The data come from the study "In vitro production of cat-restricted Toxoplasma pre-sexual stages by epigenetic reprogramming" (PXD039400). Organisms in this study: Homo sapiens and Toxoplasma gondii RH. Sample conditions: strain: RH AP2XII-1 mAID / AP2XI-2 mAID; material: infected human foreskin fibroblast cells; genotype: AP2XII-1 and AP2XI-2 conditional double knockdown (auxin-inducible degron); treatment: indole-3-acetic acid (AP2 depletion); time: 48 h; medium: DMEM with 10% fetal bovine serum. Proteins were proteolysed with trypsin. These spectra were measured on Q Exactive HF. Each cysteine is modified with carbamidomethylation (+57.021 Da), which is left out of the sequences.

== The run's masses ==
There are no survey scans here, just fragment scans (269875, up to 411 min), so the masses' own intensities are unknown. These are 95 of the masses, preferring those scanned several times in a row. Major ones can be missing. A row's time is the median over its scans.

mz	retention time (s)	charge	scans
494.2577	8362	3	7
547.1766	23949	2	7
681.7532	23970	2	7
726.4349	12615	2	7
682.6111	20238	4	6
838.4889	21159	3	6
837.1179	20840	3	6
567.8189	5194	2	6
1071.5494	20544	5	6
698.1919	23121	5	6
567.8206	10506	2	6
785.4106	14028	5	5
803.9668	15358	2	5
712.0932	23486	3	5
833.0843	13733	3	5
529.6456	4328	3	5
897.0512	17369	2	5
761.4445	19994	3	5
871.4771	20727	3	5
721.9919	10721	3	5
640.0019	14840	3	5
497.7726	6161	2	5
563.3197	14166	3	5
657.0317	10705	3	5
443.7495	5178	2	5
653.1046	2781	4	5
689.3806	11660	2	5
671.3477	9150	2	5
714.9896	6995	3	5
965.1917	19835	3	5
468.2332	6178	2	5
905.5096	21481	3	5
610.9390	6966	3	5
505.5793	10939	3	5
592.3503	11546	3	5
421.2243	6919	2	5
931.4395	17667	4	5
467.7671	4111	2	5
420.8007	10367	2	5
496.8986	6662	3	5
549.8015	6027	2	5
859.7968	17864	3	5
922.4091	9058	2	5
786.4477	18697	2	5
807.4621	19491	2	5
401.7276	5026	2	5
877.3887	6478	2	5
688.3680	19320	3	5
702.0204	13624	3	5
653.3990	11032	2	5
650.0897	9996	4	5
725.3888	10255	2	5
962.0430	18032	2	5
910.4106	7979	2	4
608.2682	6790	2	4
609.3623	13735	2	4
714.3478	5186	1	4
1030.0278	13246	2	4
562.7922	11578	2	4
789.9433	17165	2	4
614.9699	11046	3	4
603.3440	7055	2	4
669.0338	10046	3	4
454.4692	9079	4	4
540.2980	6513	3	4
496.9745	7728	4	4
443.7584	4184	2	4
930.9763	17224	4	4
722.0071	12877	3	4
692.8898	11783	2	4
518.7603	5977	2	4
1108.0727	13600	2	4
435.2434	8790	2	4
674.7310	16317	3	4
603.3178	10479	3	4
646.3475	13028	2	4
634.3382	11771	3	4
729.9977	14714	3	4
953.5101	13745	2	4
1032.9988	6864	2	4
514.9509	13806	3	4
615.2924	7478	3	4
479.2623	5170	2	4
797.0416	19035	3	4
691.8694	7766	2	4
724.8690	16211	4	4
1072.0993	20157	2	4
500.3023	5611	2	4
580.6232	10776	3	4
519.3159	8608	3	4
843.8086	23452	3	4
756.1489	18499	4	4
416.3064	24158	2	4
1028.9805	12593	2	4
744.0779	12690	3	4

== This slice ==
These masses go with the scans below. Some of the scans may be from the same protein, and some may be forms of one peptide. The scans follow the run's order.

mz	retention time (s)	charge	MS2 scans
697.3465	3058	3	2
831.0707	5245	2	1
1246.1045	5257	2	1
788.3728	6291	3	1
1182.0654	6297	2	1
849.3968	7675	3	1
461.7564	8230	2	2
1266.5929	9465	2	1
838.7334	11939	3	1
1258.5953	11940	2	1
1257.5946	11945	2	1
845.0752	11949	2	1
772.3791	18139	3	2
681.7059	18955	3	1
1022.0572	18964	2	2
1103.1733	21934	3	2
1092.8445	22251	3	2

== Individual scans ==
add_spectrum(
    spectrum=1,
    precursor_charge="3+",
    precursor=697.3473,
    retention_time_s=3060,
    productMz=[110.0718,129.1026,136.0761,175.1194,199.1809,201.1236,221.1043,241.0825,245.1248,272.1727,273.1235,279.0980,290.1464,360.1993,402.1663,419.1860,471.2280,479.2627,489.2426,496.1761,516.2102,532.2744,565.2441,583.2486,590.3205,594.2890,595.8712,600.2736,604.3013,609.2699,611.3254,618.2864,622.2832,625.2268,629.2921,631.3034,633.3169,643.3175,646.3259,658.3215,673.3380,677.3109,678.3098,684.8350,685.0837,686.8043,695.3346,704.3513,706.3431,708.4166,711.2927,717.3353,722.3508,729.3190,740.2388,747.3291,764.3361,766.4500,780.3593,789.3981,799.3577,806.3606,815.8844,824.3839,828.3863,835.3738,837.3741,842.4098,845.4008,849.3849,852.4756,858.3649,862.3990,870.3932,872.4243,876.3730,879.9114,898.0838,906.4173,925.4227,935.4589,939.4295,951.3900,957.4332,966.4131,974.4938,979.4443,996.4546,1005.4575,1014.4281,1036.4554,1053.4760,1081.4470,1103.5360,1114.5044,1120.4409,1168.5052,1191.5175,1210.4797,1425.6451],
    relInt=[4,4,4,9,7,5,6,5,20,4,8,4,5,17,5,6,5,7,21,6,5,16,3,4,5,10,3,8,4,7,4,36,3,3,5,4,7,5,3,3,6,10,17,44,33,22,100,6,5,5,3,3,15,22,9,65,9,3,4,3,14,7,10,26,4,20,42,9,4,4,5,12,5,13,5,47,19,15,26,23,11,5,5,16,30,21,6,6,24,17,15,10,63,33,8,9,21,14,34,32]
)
Assignments:
175.1194 y(1)
290.1464 y(2)
532.2744 y(4)
1005.4575 y(8)
631.3034 y(10)++
824.3839 y(13)++
201.1236 b(2)
658.3215 b(11)++
722.3508 b(12)++
273.1235 y(2)-NH3
629.2921 y(5)-H2O
815.8844 y(13)-NH3++
872.4243 y(14)-NH3++
835.3738 b(14)-H2O++
Possible peptides: {"VTELEQEKQVMQDELDR": "very low, 35%"}

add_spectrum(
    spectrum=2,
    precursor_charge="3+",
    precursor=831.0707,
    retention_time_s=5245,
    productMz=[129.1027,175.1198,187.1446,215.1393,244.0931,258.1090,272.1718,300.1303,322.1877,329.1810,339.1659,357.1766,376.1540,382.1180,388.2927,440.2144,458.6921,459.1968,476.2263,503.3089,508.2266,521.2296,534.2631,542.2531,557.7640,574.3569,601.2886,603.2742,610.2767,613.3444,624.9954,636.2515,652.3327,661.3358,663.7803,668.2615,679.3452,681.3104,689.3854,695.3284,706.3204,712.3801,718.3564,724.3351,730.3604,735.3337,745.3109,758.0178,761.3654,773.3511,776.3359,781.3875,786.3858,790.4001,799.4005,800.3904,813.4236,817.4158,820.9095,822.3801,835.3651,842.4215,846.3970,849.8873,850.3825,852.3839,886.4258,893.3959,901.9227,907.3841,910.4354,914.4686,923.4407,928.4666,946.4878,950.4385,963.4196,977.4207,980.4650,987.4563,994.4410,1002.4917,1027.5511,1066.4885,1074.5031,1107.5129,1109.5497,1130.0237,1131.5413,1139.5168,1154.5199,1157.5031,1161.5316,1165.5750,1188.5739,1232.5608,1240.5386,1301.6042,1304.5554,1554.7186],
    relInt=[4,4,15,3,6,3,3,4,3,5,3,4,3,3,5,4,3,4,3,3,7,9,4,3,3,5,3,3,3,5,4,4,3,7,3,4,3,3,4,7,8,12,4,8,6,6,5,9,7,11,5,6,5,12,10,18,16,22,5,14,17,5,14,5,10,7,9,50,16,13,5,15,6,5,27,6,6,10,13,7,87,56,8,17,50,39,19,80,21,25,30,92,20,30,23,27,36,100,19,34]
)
Assignments:
388.2927 y(3)
574.3569 y(5)
689.3854 y(6)
946.4878 y(8)
1109.5497 y(9)
1554.7186 y(13)
846.3970 y(14)++
910.4354 y(15)++
215.1393 b(2)
901.9227 b(15)++
129.1027 y(1)-H2O
928.4666 y(8)-H2O
1066.4885 y(18)-NH3++
1130.0237 y(19)-H2O++
542.2531 b(5)-NH3
893.3959 b(15)-NH3++
187.1446 a(2)
329.1810 int IQS
Possible peptides: {"TIQSEIQHEQSTYEQDADLKK": "high, 99%"}

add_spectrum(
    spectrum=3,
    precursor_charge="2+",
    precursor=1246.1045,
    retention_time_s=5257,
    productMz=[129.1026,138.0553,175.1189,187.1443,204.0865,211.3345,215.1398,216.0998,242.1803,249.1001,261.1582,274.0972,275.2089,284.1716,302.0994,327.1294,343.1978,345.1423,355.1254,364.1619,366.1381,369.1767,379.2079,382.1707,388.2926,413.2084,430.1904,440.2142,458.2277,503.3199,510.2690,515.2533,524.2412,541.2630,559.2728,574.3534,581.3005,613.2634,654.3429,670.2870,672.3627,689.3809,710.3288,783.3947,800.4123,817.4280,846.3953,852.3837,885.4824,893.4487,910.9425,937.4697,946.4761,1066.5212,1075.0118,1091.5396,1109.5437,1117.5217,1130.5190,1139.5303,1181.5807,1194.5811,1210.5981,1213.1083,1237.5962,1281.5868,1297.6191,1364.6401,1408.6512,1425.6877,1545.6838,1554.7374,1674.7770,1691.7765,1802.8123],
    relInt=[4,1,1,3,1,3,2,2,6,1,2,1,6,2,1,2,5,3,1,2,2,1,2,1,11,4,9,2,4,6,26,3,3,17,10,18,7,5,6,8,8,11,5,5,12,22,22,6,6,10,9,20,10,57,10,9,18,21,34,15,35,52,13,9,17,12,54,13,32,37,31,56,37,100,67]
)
The same neutral mass as scan 2, in a different charge state and at about the same time. Recurring here: that scan's b(2), y(3), y(5), y(6), y(8), y(9), y(13) and y(14)++.
Assignments:
275.2089 y(2)
388.2926 y(3)
503.3199 y(4)
574.3534 y(5)
689.3809 y(6)
817.4280 y(7)
946.4761 y(8)
1109.5437 y(9)
1210.5981 y(10)
1297.6191 y(11)
1425.6877 y(12)
1554.7374 y(13)
1691.7765 y(14)
846.3953 y(14)++
1075.0118 y(18)++
215.1398 b(2)
343.1978 b(3)
559.2728 b(5)
672.3627 b(6)
800.4123 b(7)
937.4697 b(8)
1066.5212 b(9)
1194.5811 b(10)
1281.5868 b(11)
1674.7770 b(14)
1802.8123 b(15)
129.1026 y(1)-H2O
1091.5396 y(9)-H2O
1408.6512 y(12)-NH3
1130.5190 y(19)-NH3++
413.2084 b(4)-NH3
541.2630 b(5)-H2O
654.3429 b(6)-H2O
783.3947 b(7)-NH3
1364.6401 b(12)-H2O
187.1443 a(2)
1237.5962 precursor-NH3++
216.0998 int QS
302.0994 int DAD
327.1294 int QSE-H2O
345.1423 int QSE
379.2079 int IQH
458.2277 int IQSE
Possible peptides: {"TIQSEIQHEQSTYEQDADLKK": "high, 99%"}

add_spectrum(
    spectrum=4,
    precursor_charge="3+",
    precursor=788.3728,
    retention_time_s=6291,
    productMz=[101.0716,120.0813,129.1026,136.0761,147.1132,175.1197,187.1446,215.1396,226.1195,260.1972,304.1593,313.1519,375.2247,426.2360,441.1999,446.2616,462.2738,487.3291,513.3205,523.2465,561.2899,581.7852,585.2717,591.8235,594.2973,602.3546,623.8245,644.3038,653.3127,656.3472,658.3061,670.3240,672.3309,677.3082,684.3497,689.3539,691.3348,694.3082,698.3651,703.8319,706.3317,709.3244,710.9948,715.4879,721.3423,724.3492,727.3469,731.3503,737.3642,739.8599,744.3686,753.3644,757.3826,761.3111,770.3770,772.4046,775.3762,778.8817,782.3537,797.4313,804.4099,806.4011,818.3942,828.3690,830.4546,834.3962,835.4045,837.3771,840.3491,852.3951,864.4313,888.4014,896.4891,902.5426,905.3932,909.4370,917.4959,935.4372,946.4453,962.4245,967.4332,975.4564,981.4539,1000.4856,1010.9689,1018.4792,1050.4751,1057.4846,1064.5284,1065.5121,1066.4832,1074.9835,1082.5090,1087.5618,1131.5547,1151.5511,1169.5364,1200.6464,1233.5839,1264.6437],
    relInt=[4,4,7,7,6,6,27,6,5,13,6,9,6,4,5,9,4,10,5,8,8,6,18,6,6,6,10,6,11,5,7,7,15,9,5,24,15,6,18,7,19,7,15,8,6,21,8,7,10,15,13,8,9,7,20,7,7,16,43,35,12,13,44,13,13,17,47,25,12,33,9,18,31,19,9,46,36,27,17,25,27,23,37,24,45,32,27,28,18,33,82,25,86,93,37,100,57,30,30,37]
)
Compared with scan 2, this peptide measures about 128.09 Da lighter. Recurring here: scan 2's b(2). Shifted by that mass: scan 2's y(3) to 260.1972 (y(2) here), y(5) to 446.2616 (y(4) here), y(6) to 561.2899 (y(5) here), y(8) to 818.3942 (y(7) here), y(9) to 981.4539 (y(8) here).
Assignments:
147.1132 y(1)
260.1972 y(2)
375.2247 y(3)
446.2616 y(4)
561.2899 y(5)
689.3539 y(6)
818.3942 y(7)
981.4539 y(8)
1082.5090 y(9)
1169.5364 y(10)
585.2717 y(10)++
782.3537 y(13)++
1010.9689 y(17)++
1074.9835 y(18)++
215.1396 b(2)
129.1026 y(1)-H2O
837.3771 y(14)-H2O++
1066.4832 y(18)-NH3++
187.1446 a(2)
101.0716 Q immonium
136.0761 Y immonium
Possible peptides: {"TIQSEIQHEQSTYEQDADLK": "high, 99%"}

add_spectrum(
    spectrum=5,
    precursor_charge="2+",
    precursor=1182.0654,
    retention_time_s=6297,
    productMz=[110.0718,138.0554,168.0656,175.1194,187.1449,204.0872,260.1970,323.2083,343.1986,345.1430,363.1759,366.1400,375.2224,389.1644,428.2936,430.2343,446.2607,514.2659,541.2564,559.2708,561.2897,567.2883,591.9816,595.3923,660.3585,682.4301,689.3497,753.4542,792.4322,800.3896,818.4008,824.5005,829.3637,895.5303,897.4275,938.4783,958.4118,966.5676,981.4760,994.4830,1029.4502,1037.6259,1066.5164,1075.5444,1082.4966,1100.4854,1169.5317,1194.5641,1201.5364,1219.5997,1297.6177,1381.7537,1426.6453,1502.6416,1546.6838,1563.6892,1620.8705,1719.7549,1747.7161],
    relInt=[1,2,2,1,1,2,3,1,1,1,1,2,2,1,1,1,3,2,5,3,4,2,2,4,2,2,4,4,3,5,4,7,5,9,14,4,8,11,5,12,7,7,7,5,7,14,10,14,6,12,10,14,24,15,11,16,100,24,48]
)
The same neutral mass as scan 4, in a different charge state and at about the same time. Shared peaks include that scan's y(2), y(3), y(4), y(5), y(6), y(7), y(9) and y(10).
Assignments:
260.1970 y(2)
375.2224 y(3)
446.2607 y(4)
561.2897 y(5)
689.3497 y(6)
818.4008 y(7)
1082.4966 y(9)
1169.5317 y(10)
1426.6453 y(12)
1563.6892 y(13)
343.1986 b(3)
430.2343 b(4)
559.2708 b(5)
1066.5164 b(9)
1194.5641 b(10)
800.3896 y(7)-H2O
1546.6838 y(13)-NH3
541.2564 b(5)-H2O
829.3637 b(14)-NH3++
1100.4854 b(19)-NH3++
187.1449 a(2)
345.1430 int QSE
110.0718 H immonium
Possible peptides: {"TIQSEIQHEQSTYEQDADLK": "fairly high, 90%"}

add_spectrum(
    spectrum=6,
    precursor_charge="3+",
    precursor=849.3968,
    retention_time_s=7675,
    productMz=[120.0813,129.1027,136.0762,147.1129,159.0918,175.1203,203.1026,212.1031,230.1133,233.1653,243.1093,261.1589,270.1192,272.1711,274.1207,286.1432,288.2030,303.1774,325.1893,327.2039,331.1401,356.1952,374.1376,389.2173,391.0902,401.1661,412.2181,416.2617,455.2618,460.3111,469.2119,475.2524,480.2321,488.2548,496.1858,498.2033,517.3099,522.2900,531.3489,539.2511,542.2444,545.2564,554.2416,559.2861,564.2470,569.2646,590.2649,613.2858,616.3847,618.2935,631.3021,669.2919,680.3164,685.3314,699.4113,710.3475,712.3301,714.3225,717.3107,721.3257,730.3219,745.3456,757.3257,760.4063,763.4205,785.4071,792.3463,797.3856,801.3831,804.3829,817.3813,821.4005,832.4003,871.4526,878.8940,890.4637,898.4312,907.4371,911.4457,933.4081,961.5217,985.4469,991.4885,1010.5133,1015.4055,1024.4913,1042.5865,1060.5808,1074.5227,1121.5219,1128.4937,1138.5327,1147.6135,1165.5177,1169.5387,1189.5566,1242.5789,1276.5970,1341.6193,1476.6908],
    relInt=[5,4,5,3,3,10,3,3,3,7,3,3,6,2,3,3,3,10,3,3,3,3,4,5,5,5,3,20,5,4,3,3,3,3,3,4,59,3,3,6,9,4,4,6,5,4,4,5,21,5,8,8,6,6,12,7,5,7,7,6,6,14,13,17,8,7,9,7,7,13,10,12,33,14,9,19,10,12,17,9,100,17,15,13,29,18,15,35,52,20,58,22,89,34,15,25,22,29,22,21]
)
Assignments:
175.1203 y(1)
303.1774 y(2)
416.2617 y(3)
517.3099 y(4)
616.3847 y(5)
763.4205 y(6)
1024.4913 y(8)
1138.5327 y(9)
985.4469 y(17)++
261.1589 b(2)
389.2173 b(3)
907.4371 b(8)
699.4113 y(6)-CH4SO
1121.5219 y(9)-NH3
559.2861 b(5)-H2O
1189.5566 b(11)-NH3
1276.5970 b(12)-NH3
233.1653 a(2)
331.1401 int SGW
120.0813 F immonium
159.0918 W immonium
Possible peptides: {"FLQTSGWSVAESDNNM(+15.99)M(+15.99)VTLQR": "high, 99%"}
Probable co-eluting peptide: VINQILTEMDGM(+15.99)STK, 2+, precursor 848.42. Ions: y(1) 147.1129, b(3) 327.2039, b(4) 455.2618, y(5) 539.2511, y(9) 1015.4055, y(10) 1128.4937

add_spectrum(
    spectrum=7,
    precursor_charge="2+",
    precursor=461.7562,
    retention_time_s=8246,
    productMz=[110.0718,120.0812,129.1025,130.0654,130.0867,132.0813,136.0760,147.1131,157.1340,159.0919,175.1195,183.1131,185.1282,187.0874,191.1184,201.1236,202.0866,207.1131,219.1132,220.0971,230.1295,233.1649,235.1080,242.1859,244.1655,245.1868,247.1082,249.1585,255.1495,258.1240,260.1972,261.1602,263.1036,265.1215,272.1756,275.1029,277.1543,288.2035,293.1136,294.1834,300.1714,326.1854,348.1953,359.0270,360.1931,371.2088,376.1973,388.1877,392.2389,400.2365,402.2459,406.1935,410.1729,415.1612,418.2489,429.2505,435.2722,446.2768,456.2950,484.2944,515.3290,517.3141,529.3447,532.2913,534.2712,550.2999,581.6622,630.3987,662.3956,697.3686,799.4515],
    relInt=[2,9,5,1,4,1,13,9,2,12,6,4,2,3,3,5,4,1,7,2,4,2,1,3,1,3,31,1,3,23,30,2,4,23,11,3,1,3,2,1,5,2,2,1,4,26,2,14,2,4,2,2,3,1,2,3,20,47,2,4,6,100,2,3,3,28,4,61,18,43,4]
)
Assignments:
147.1131 y(1)
260.1972 y(2)
446.2768 y(3)
517.3141 y(4)
630.3987 y(5)
293.1136 b(2)
406.1935 b(3)
129.1025 y(1)-H2O
130.0867 y(1)-NH3
242.1859 y(2)-H2O
429.2505 y(3)-NH3
275.1029 b(2)-H2O
388.1877 b(3)-H2O
265.1215 a(2)
157.1340 int LA-CO
185.1282 int LA
230.1295 int AW-CO
249.1585 int YL-CO
258.1240 int AW
272.1756 int WL-CO
277.1543 int YL
300.1714 int WL
348.1953 int YLA
371.2088 int LAW
484.2944 int LAWL
534.2712 int YLAW
136.0760 Y immonium
159.0919 W immonium
Possible peptides: {"EYLAWLK": "high, 99%"}

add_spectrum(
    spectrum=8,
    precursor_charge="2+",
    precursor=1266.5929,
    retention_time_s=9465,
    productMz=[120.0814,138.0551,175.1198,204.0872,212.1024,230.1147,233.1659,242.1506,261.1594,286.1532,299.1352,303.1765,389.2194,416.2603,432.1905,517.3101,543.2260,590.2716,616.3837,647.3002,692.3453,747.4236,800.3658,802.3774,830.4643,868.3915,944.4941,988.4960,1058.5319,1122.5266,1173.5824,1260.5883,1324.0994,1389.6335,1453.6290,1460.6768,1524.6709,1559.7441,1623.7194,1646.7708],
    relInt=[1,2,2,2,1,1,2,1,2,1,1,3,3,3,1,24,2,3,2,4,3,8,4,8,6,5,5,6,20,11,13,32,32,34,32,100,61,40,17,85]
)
Assignments:
175.1198 y(1)
303.1765 y(2)
416.2603 y(3)
517.3101 y(4)
616.3837 y(5)
747.4236 y(6)
1122.5266 y(9)
1453.6290 y(12)
1524.6709 y(13)
1623.7194 y(14)
261.1594 b(2)
389.2194 b(3)
286.1532 y(2)-NH3
944.4941 y(8)-CH4SO
1058.5319 y(9)-CH4SO
1389.6335 y(12)-CH4SO
1460.6768 y(13)-CH4SO
1559.7441 y(14)-CH4SO
1646.7708 y(15)-CH4SO
802.3774 b(7)-H2O
988.4960 b(9)-H2O
233.1659 a(2)
120.0814 F immonium
Possible peptides: {"FLQTSGWSVAESDNNM(+15.99)MVTLQR at M+2": "fairly high, 95%"}

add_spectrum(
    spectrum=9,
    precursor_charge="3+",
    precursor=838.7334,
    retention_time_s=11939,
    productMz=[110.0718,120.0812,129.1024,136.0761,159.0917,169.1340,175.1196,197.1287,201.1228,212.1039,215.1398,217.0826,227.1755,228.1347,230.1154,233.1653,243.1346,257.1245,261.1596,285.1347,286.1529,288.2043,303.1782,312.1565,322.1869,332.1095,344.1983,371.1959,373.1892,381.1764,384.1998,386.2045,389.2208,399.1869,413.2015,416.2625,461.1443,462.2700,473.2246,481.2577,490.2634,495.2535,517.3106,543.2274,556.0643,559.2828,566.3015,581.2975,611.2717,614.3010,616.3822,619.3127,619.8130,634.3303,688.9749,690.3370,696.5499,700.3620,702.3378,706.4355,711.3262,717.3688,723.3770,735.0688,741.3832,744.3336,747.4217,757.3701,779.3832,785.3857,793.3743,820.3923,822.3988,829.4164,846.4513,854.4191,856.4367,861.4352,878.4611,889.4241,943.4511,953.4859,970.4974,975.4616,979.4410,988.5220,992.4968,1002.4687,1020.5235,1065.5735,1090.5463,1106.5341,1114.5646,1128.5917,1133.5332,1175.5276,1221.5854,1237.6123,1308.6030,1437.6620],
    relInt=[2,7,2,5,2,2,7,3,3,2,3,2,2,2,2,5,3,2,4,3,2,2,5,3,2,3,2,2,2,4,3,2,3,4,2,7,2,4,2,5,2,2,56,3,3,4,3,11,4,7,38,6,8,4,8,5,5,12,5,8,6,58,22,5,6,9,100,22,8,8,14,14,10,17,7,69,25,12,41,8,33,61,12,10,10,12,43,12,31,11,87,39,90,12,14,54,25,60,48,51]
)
Relative to scan 6, this peptide measures about 31.99 Da lighter. The peaks in common include that scan's b(2), b(3), y(1), y(2), y(3), y(4) and y(5). Moved by the same mass: that scan's y(8) to 992.4968, y(9) to 1106.5341.
Assignments:
175.1196 y(1)
303.1782 y(2)
416.2625 y(3)
517.3106 y(4)
616.3822 y(5)
747.4217 y(6)
878.4611 y(7)
992.4968 y(8)
1106.5341 y(9)
1221.5854 y(10)
1308.6030 y(11)
1437.6620 y(12)
261.1596 b(2)
389.2208 b(3)
490.2634 b(4)
634.3303 b(6)
820.3923 b(7)
286.1529 y(2)-NH3
861.4352 y(7)-NH3
975.4616 y(8)-NH3
1175.5276 y(21)-NH3++
559.2828 b(5)-H2O
889.4241 b(8)-H2O
233.1653 a(2)
462.2700 a(4)
332.1095 int ESD
373.1892 int WSV
120.0812 F immonium
159.0917 W immonium
Possible peptides: {"FLQTSGWSVAESDNNMMVTLQR": "high, 99%"}

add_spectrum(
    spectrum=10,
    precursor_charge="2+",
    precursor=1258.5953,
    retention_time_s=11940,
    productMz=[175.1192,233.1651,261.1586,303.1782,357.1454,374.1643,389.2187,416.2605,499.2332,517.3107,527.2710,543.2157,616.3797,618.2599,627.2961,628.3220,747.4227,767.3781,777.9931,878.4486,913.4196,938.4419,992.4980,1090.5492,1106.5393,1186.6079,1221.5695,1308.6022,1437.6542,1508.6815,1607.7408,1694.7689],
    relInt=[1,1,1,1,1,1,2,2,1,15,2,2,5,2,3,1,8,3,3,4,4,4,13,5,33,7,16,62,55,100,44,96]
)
Assignments:
175.1192 y(1)
303.1782 y(2)
416.2605 y(3)
517.3107 y(4)
616.3797 y(5)
747.4227 y(6)
878.4486 y(7)
992.4980 y(8)
1106.5393 y(9)
1221.5695 y(10)
1308.6022 y(11)
1437.6542 y(12)
1508.6815 y(13)
1607.7408 y(14)
1694.7689 y(15)
261.1586 b(2)
389.2187 b(3)
233.1651 a(2)
374.1643 int QTSG
Possible peptides: {"FLQTSGWSVAESDNNMMVTLQR at M+2": "high, 99%"}

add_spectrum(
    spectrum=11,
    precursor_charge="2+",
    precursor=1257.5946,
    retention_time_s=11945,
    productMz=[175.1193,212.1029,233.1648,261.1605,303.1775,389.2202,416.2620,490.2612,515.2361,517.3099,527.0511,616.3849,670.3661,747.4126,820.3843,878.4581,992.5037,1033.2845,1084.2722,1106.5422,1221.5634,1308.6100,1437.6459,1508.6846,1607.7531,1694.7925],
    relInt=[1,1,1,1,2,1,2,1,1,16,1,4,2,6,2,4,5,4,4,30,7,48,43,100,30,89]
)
Same neutral mass as scan 9, at another charge and at about the same time. Recurring here: scan 9's y(5), y(6), y(7), y(8), y(9), y(10), y(11) and y(12).
Assignments:
175.1193 y(1)
303.1775 y(2)
416.2620 y(3)
517.3099 y(4)
616.3849 y(5)
747.4126 y(6)
878.4581 y(7)
992.5037 y(8)
1106.5422 y(9)
1221.5634 y(10)
1308.6100 y(11)
1437.6459 y(12)
1508.6846 y(13)
1607.7531 y(14)
1694.7925 y(15)
261.1605 b(2)
389.2202 b(3)
490.2612 b(4)
233.1648 a(2)
Possible peptides: {"FLQTSGWSVAESDNNMMVTLQR": "high, 99%"}

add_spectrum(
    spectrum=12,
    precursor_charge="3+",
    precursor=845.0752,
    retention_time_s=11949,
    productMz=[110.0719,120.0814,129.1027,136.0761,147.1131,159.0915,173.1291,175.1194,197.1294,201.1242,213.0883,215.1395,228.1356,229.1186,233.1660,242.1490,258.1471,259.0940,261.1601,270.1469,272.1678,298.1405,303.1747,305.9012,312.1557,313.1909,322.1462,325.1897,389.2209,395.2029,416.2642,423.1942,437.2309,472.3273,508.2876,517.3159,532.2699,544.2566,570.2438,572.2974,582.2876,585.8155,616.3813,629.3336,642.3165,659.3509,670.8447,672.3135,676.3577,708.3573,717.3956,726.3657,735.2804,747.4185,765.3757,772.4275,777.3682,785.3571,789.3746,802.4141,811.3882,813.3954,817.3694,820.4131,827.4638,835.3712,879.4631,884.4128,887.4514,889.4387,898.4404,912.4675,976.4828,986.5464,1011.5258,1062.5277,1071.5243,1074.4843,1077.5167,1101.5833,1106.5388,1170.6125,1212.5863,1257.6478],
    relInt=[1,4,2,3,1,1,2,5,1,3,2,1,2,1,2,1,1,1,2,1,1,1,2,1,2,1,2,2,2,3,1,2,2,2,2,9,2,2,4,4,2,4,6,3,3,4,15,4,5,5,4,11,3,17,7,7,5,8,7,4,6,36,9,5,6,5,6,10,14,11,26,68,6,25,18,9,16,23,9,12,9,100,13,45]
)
Assignments:
175.1194 y(1)
303.1747 y(2)
416.2642 y(3)
517.3159 y(4)
616.3813 y(5)
747.4185 y(6)
261.1601 b(2)
389.2209 b(3)
820.4131 b(7)
233.1660 a(2)
120.0814 F immonium
159.0915 W immonium
Possible peptides: {"FLQTSGWSVAESDNNM(+15.99)MVTLQR at M+3": "medium, 80%"}

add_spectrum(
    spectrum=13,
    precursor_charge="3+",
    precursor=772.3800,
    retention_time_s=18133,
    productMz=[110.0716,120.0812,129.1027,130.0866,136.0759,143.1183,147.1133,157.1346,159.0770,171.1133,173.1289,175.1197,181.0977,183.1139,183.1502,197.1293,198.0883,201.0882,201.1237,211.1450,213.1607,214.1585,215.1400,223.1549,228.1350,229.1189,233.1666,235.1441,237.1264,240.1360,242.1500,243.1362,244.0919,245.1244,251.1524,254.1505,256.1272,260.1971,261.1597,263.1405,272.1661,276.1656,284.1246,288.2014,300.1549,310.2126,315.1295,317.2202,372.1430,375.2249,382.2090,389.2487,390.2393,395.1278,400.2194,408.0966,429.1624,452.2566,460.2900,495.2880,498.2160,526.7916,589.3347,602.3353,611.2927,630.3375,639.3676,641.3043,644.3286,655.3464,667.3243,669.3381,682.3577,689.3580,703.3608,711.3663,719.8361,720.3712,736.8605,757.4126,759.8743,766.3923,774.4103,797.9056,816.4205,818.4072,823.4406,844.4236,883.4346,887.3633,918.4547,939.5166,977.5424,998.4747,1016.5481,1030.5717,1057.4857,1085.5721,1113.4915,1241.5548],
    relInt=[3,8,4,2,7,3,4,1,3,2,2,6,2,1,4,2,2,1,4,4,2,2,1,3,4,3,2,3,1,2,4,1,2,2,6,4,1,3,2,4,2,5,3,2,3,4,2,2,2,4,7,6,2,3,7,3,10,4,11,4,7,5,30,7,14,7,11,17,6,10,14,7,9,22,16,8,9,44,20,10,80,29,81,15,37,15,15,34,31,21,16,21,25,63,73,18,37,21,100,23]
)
Assignments:
175.1197 y(1)
276.1656 y(2)
389.2487 y(3)
460.2900 y(4)
589.3347 y(5)
720.3712 y(6)
883.4346 y(7)
998.4747 y(8)
1113.4915 y(9)
1241.5548 y(10)
159.0770 b(2)
400.2194 b(5)
198.0883 b(3)-H2O
382.2090 b(5)-H2O
495.2880 b(6)-H2O
757.4126 b(8)-H2O
242.1500 int GAL
300.1549 int IDA
315.1295 int DAQ
390.2393 int LIY
136.0759 Y immonium
Possible peptides: {"GTGALIYVIDAQDDYMEALTR": "high, 99%"}

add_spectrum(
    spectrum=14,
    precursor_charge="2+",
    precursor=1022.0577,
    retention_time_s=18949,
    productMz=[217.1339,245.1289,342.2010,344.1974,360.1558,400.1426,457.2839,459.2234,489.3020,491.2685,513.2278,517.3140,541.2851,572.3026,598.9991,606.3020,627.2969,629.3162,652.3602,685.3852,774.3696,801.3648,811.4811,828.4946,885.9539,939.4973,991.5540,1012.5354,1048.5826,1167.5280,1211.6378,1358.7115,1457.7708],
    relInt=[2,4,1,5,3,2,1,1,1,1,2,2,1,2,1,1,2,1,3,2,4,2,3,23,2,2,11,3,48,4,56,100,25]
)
Assignments:
517.3140 y(4)
828.4946 y(7)
991.5540 y(8)
1048.5826 y(9)
1211.6378 y(10)
1358.7115 y(11)
1457.7708 y(12)
342.2010 b(3)
685.3852 b(6)
811.4811 y(7)-NH3
217.1339 int PF-CO
245.1289 int PF
344.1974 int PFV
360.1558 int DPF
459.2234 int DPFV
Possible peptides: {"LLDPFVFYGYPTIQTLR": "high, 99%"}

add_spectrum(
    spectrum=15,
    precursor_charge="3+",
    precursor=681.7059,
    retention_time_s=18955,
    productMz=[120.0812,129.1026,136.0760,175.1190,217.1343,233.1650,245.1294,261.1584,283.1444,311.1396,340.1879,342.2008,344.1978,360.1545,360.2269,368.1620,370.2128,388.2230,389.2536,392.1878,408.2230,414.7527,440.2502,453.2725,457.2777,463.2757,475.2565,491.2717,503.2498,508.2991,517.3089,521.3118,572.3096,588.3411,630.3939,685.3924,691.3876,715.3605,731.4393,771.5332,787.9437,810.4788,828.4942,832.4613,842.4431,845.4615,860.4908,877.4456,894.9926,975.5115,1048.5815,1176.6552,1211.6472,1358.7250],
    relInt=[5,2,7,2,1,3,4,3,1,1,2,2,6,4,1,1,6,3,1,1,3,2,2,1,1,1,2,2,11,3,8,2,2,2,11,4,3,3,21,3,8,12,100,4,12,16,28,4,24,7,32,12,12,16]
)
Same neutral mass as scan 14, at another charge and at about the same time. Recurring here: scan 14's b(3), b(6), y(4), y(7), y(9), y(10) and y(11).
Assignments:
175.1190 y(1)
389.2536 y(3)
517.3089 y(4)
630.3939 y(5)
731.4393 y(6)
828.4942 y(7)
414.7527 y(7)++
1048.5815 y(9)
1211.6472 y(10)
1358.7250 y(11)
342.2008 b(3)
685.3924 b(6)
832.4613 b(7)
810.4788 y(7)-H2O
842.4431 y(14)-H2O++
217.1343 int PF-CO
245.1294 int PF
283.1444 int FY-CO
311.1396 int FY
344.1978 int PFV
360.1545 int DPF
368.1620 int FYG
440.2502 int PTIQ
475.2565 int YPTI
120.0812 F immonium
136.0760 Y immonium
Possible peptides: {"LLDPFVFYGYPTIQTLR": "high, 99%"}

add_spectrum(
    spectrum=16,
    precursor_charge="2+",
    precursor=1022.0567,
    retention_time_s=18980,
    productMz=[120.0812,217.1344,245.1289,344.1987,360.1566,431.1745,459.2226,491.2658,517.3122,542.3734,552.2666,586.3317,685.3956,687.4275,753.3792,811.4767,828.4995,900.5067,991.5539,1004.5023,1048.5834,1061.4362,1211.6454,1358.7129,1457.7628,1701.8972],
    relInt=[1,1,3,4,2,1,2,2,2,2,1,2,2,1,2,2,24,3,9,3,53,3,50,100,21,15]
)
The same precursor as scan 14. The peaks in common include that scan's b(6), y(4), y(7), y(8), y(9), y(10), y(11) and y(12).
Assignments:
517.3122 y(4)
828.4995 y(7)
991.5539 y(8)
1048.5834 y(9)
1211.6454 y(10)
1358.7129 y(11)
1457.7628 y(12)
1701.8972 y(14)
586.3317 b(5)
685.3956 b(6)
811.4767 y(7)-NH3
217.1344 int PF-CO
245.1289 int PF
344.1987 int PFV
360.1566 int DPF
459.2226 int DPFV
491.2658 int PFVF
120.0812 F immonium
Possible peptides: {"LLDPFVFYGYPTIQTLR": "high, 99%"}

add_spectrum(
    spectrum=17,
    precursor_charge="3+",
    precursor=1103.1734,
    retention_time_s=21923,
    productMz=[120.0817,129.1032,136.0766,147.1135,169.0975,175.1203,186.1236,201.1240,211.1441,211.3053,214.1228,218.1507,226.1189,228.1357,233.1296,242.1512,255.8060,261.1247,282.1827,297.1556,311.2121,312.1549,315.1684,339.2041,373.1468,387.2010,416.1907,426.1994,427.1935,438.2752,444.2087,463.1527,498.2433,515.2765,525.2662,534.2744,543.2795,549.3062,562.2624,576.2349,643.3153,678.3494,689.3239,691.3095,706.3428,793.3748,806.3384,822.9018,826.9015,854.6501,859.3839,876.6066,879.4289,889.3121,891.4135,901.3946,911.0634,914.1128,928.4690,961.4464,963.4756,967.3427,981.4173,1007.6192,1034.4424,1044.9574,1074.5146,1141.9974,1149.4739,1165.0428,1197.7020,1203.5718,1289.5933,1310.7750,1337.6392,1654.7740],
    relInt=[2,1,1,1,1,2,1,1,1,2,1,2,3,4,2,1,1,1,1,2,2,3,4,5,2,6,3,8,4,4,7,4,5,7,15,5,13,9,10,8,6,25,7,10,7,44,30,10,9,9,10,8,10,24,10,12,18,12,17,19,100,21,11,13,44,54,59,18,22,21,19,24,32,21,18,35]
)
Assignments:
147.1135 y(1)
218.1507 y(2)
549.3062 y(4)
678.3494 y(5)
793.3748 y(6)
963.4756 y(8)
444.2087 b(4)
543.2795 b(5)
706.3428 b(6)
129.1032 y(1)-H2O
201.1240 y(2)-NH3
1074.5146 y(9)-NH3
312.1549 b(3)-H2O
426.1994 b(4)-H2O
525.2662 b(5)-H2O
297.1556 int SLN-H2O
315.1684 int SLN
576.2349 int LDEW(+31.99)
691.3095 int PGPYFE
120.0817 F immonium
136.0766 Y immonium
Possible peptides: {"ESLNVYPGPYFEDLDDSFQQGLDEW(+31.99)LAK": "very low, 35%"}

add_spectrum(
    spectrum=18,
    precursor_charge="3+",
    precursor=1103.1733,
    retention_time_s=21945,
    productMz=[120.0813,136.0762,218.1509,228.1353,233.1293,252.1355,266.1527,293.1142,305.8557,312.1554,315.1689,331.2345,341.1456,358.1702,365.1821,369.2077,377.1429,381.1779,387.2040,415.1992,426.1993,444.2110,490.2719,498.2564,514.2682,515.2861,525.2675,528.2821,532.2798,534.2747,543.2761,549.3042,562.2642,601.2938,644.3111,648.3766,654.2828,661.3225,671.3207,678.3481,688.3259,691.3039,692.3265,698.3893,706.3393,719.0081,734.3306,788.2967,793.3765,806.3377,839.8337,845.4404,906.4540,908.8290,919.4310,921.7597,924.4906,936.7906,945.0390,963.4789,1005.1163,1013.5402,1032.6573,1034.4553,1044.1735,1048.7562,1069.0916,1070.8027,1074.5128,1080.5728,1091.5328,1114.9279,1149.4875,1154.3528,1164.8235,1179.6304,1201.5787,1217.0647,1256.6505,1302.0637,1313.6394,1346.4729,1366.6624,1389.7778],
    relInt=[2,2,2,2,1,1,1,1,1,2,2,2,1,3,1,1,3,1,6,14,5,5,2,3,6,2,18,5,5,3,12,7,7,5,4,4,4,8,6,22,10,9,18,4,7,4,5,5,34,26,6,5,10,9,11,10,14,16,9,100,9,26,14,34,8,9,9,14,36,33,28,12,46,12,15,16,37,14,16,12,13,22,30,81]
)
Assignments:
218.1509 y(2)
331.2345 y(3)
549.3042 y(4)
678.3481 y(5)
793.3765 y(6)
906.4540 y(7)
963.4789 y(8)
1091.5328 y(9)
1366.6624 y(11)
444.2110 b(4)
543.2761 b(5)
706.3393 b(6)
532.2798 y(4)-NH3
661.3225 y(5)-NH3
1074.5128 y(9)-NH3
1201.5787 y(10)-H2O
601.2938 y(10)-H2O++
312.1554 b(3)-H2O
426.1993 b(4)-H2O
525.2675 b(5)-H2O
688.3259 b(6)-H2O
515.2861 a(5)
252.1355 int PGP
315.1689 int SLN
415.1992 int YPGP
562.2642 int PGPYF
120.0813 F immonium
136.0762 Y immonium
Possible peptides: {"ESLNVYPGPYFEDLDDSFQQGLDEW(+31.99)LAK": "low, 40%"}

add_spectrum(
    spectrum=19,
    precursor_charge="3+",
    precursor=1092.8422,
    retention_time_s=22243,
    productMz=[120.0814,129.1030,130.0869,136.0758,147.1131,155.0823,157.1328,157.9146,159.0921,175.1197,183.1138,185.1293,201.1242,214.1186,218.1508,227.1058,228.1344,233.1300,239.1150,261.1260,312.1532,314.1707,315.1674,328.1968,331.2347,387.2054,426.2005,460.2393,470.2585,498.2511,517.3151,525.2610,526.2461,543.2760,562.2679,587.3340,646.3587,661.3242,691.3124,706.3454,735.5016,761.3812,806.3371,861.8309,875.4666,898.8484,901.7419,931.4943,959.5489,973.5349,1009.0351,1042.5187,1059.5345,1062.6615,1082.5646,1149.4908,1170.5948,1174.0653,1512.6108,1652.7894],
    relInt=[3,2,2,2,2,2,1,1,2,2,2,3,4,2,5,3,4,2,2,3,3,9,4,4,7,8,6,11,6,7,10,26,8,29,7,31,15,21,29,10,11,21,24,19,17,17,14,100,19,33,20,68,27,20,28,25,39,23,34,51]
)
Assignments:
147.1131 y(1)
218.1508 y(2)
331.2347 y(3)
517.3151 y(4)
646.3587 y(5)
761.3812 y(6)
931.4943 y(8)
1059.5345 y(9)
543.2760 b(5)
706.3454 b(6)
129.1030 y(1)-H2O
130.0869 y(1)-NH3
201.1242 y(2)-NH3
315.1674 y(5)-NH3++
1042.5187 y(9)-NH3
1170.5948 y(10)-NH3
312.1532 b(3)-H2O
426.2005 b(4)-H2O
525.2610 b(5)-H2O
526.2461 b(5)-NH3
155.0823 int PG
157.1328 int LA-CO
185.1293 int LA
214.1186 int NV
228.1344 int LN
233.1300 int YP-CO
261.1260 int YP
562.2679 int PGPYF
691.3124 int PGPYFE
120.0814 F immonium
136.0758 Y immonium
159.0921 W immonium
Possible peptides: {"ESLNVYPGPYFEDLDDSFQQGLDEWLAK at M+1": "fairly high, 90%"}

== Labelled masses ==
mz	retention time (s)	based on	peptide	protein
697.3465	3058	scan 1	VTELEQEKQVMQDELDR (only a guess)	MYO5A, if the peptide is right
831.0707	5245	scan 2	TIQSEIQHEQSTYEQDADLKK	Glycoprotein (B9PZL6)
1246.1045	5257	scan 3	TIQSEIQHEQSTYEQDADLKK	Glycoprotein (B9PZL6)
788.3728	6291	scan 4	TIQSEIQHEQSTYEQDADLK	Glycoprotein (B9PZL6)
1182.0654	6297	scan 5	TIQSEIQHEQSTYEQDADLK	Glycoprotein (B9PZL6)
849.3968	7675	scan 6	FLQTSGWSVAESDNNM(+15.99)M(+15.99)VTLQR	Glycoprotein (B9PZL6)
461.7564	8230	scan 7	EYLAWLK	Glycoprotein (B9PZL6)
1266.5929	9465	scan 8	FLQTSGWSVAESDNNM(+15.99)MVTLQR at M+2	Glycoprotein (B9PZL6)
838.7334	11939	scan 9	FLQTSGWSVAESDNNMMVTLQR	Glycoprotein (B9PZL6)
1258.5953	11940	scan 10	FLQTSGWSVAESDNNMMVTLQR at M+2	Glycoprotein (B9PZL6)
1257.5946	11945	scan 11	FLQTSGWSVAESDNNMMVTLQR	Glycoprotein (B9PZL6)
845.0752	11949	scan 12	FLQTSGWSVAESDNNM(+15.99)MVTLQR at M+3 (uncertain)	Glycoprotein (B9PZL6), if the peptide is right
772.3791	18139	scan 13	GTGALIYVIDAQDDYMEALTR	RRAGC
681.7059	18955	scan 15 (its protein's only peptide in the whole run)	LLDPFVFYGYPTIQTLR	Putative 60S ribosomal protein L7-B (B6KHN2) (rests on one peptide)
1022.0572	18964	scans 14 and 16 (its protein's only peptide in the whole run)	LLDPFVFYGYPTIQTLR	Putative 60S ribosomal protein L7-B (B6KHN2) (rests on one peptide)
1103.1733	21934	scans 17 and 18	ESLNVYPGPYFEDLDDSFQQGLDEW(+31.99)LAK (only a guess)	Glycoprotein (B9PZL6), if the peptide is right
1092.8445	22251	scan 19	ESLNVYPGPYFEDLDDSFQQGLDEWLAK at M+1	Glycoprotein (B9PZL6)

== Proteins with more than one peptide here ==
- Scans 2, 3, 4, 5, 6, 7, 8, 9, 10, 11 and 19: 5 peptides of Glycoprotein (BN1205_031090, B9PZL6, Toxoplasma gondii). These scans cover residues 103-145, 220-247 and 269-275 of its 283 residues. Scans 12, 17 and 18 may belong here too.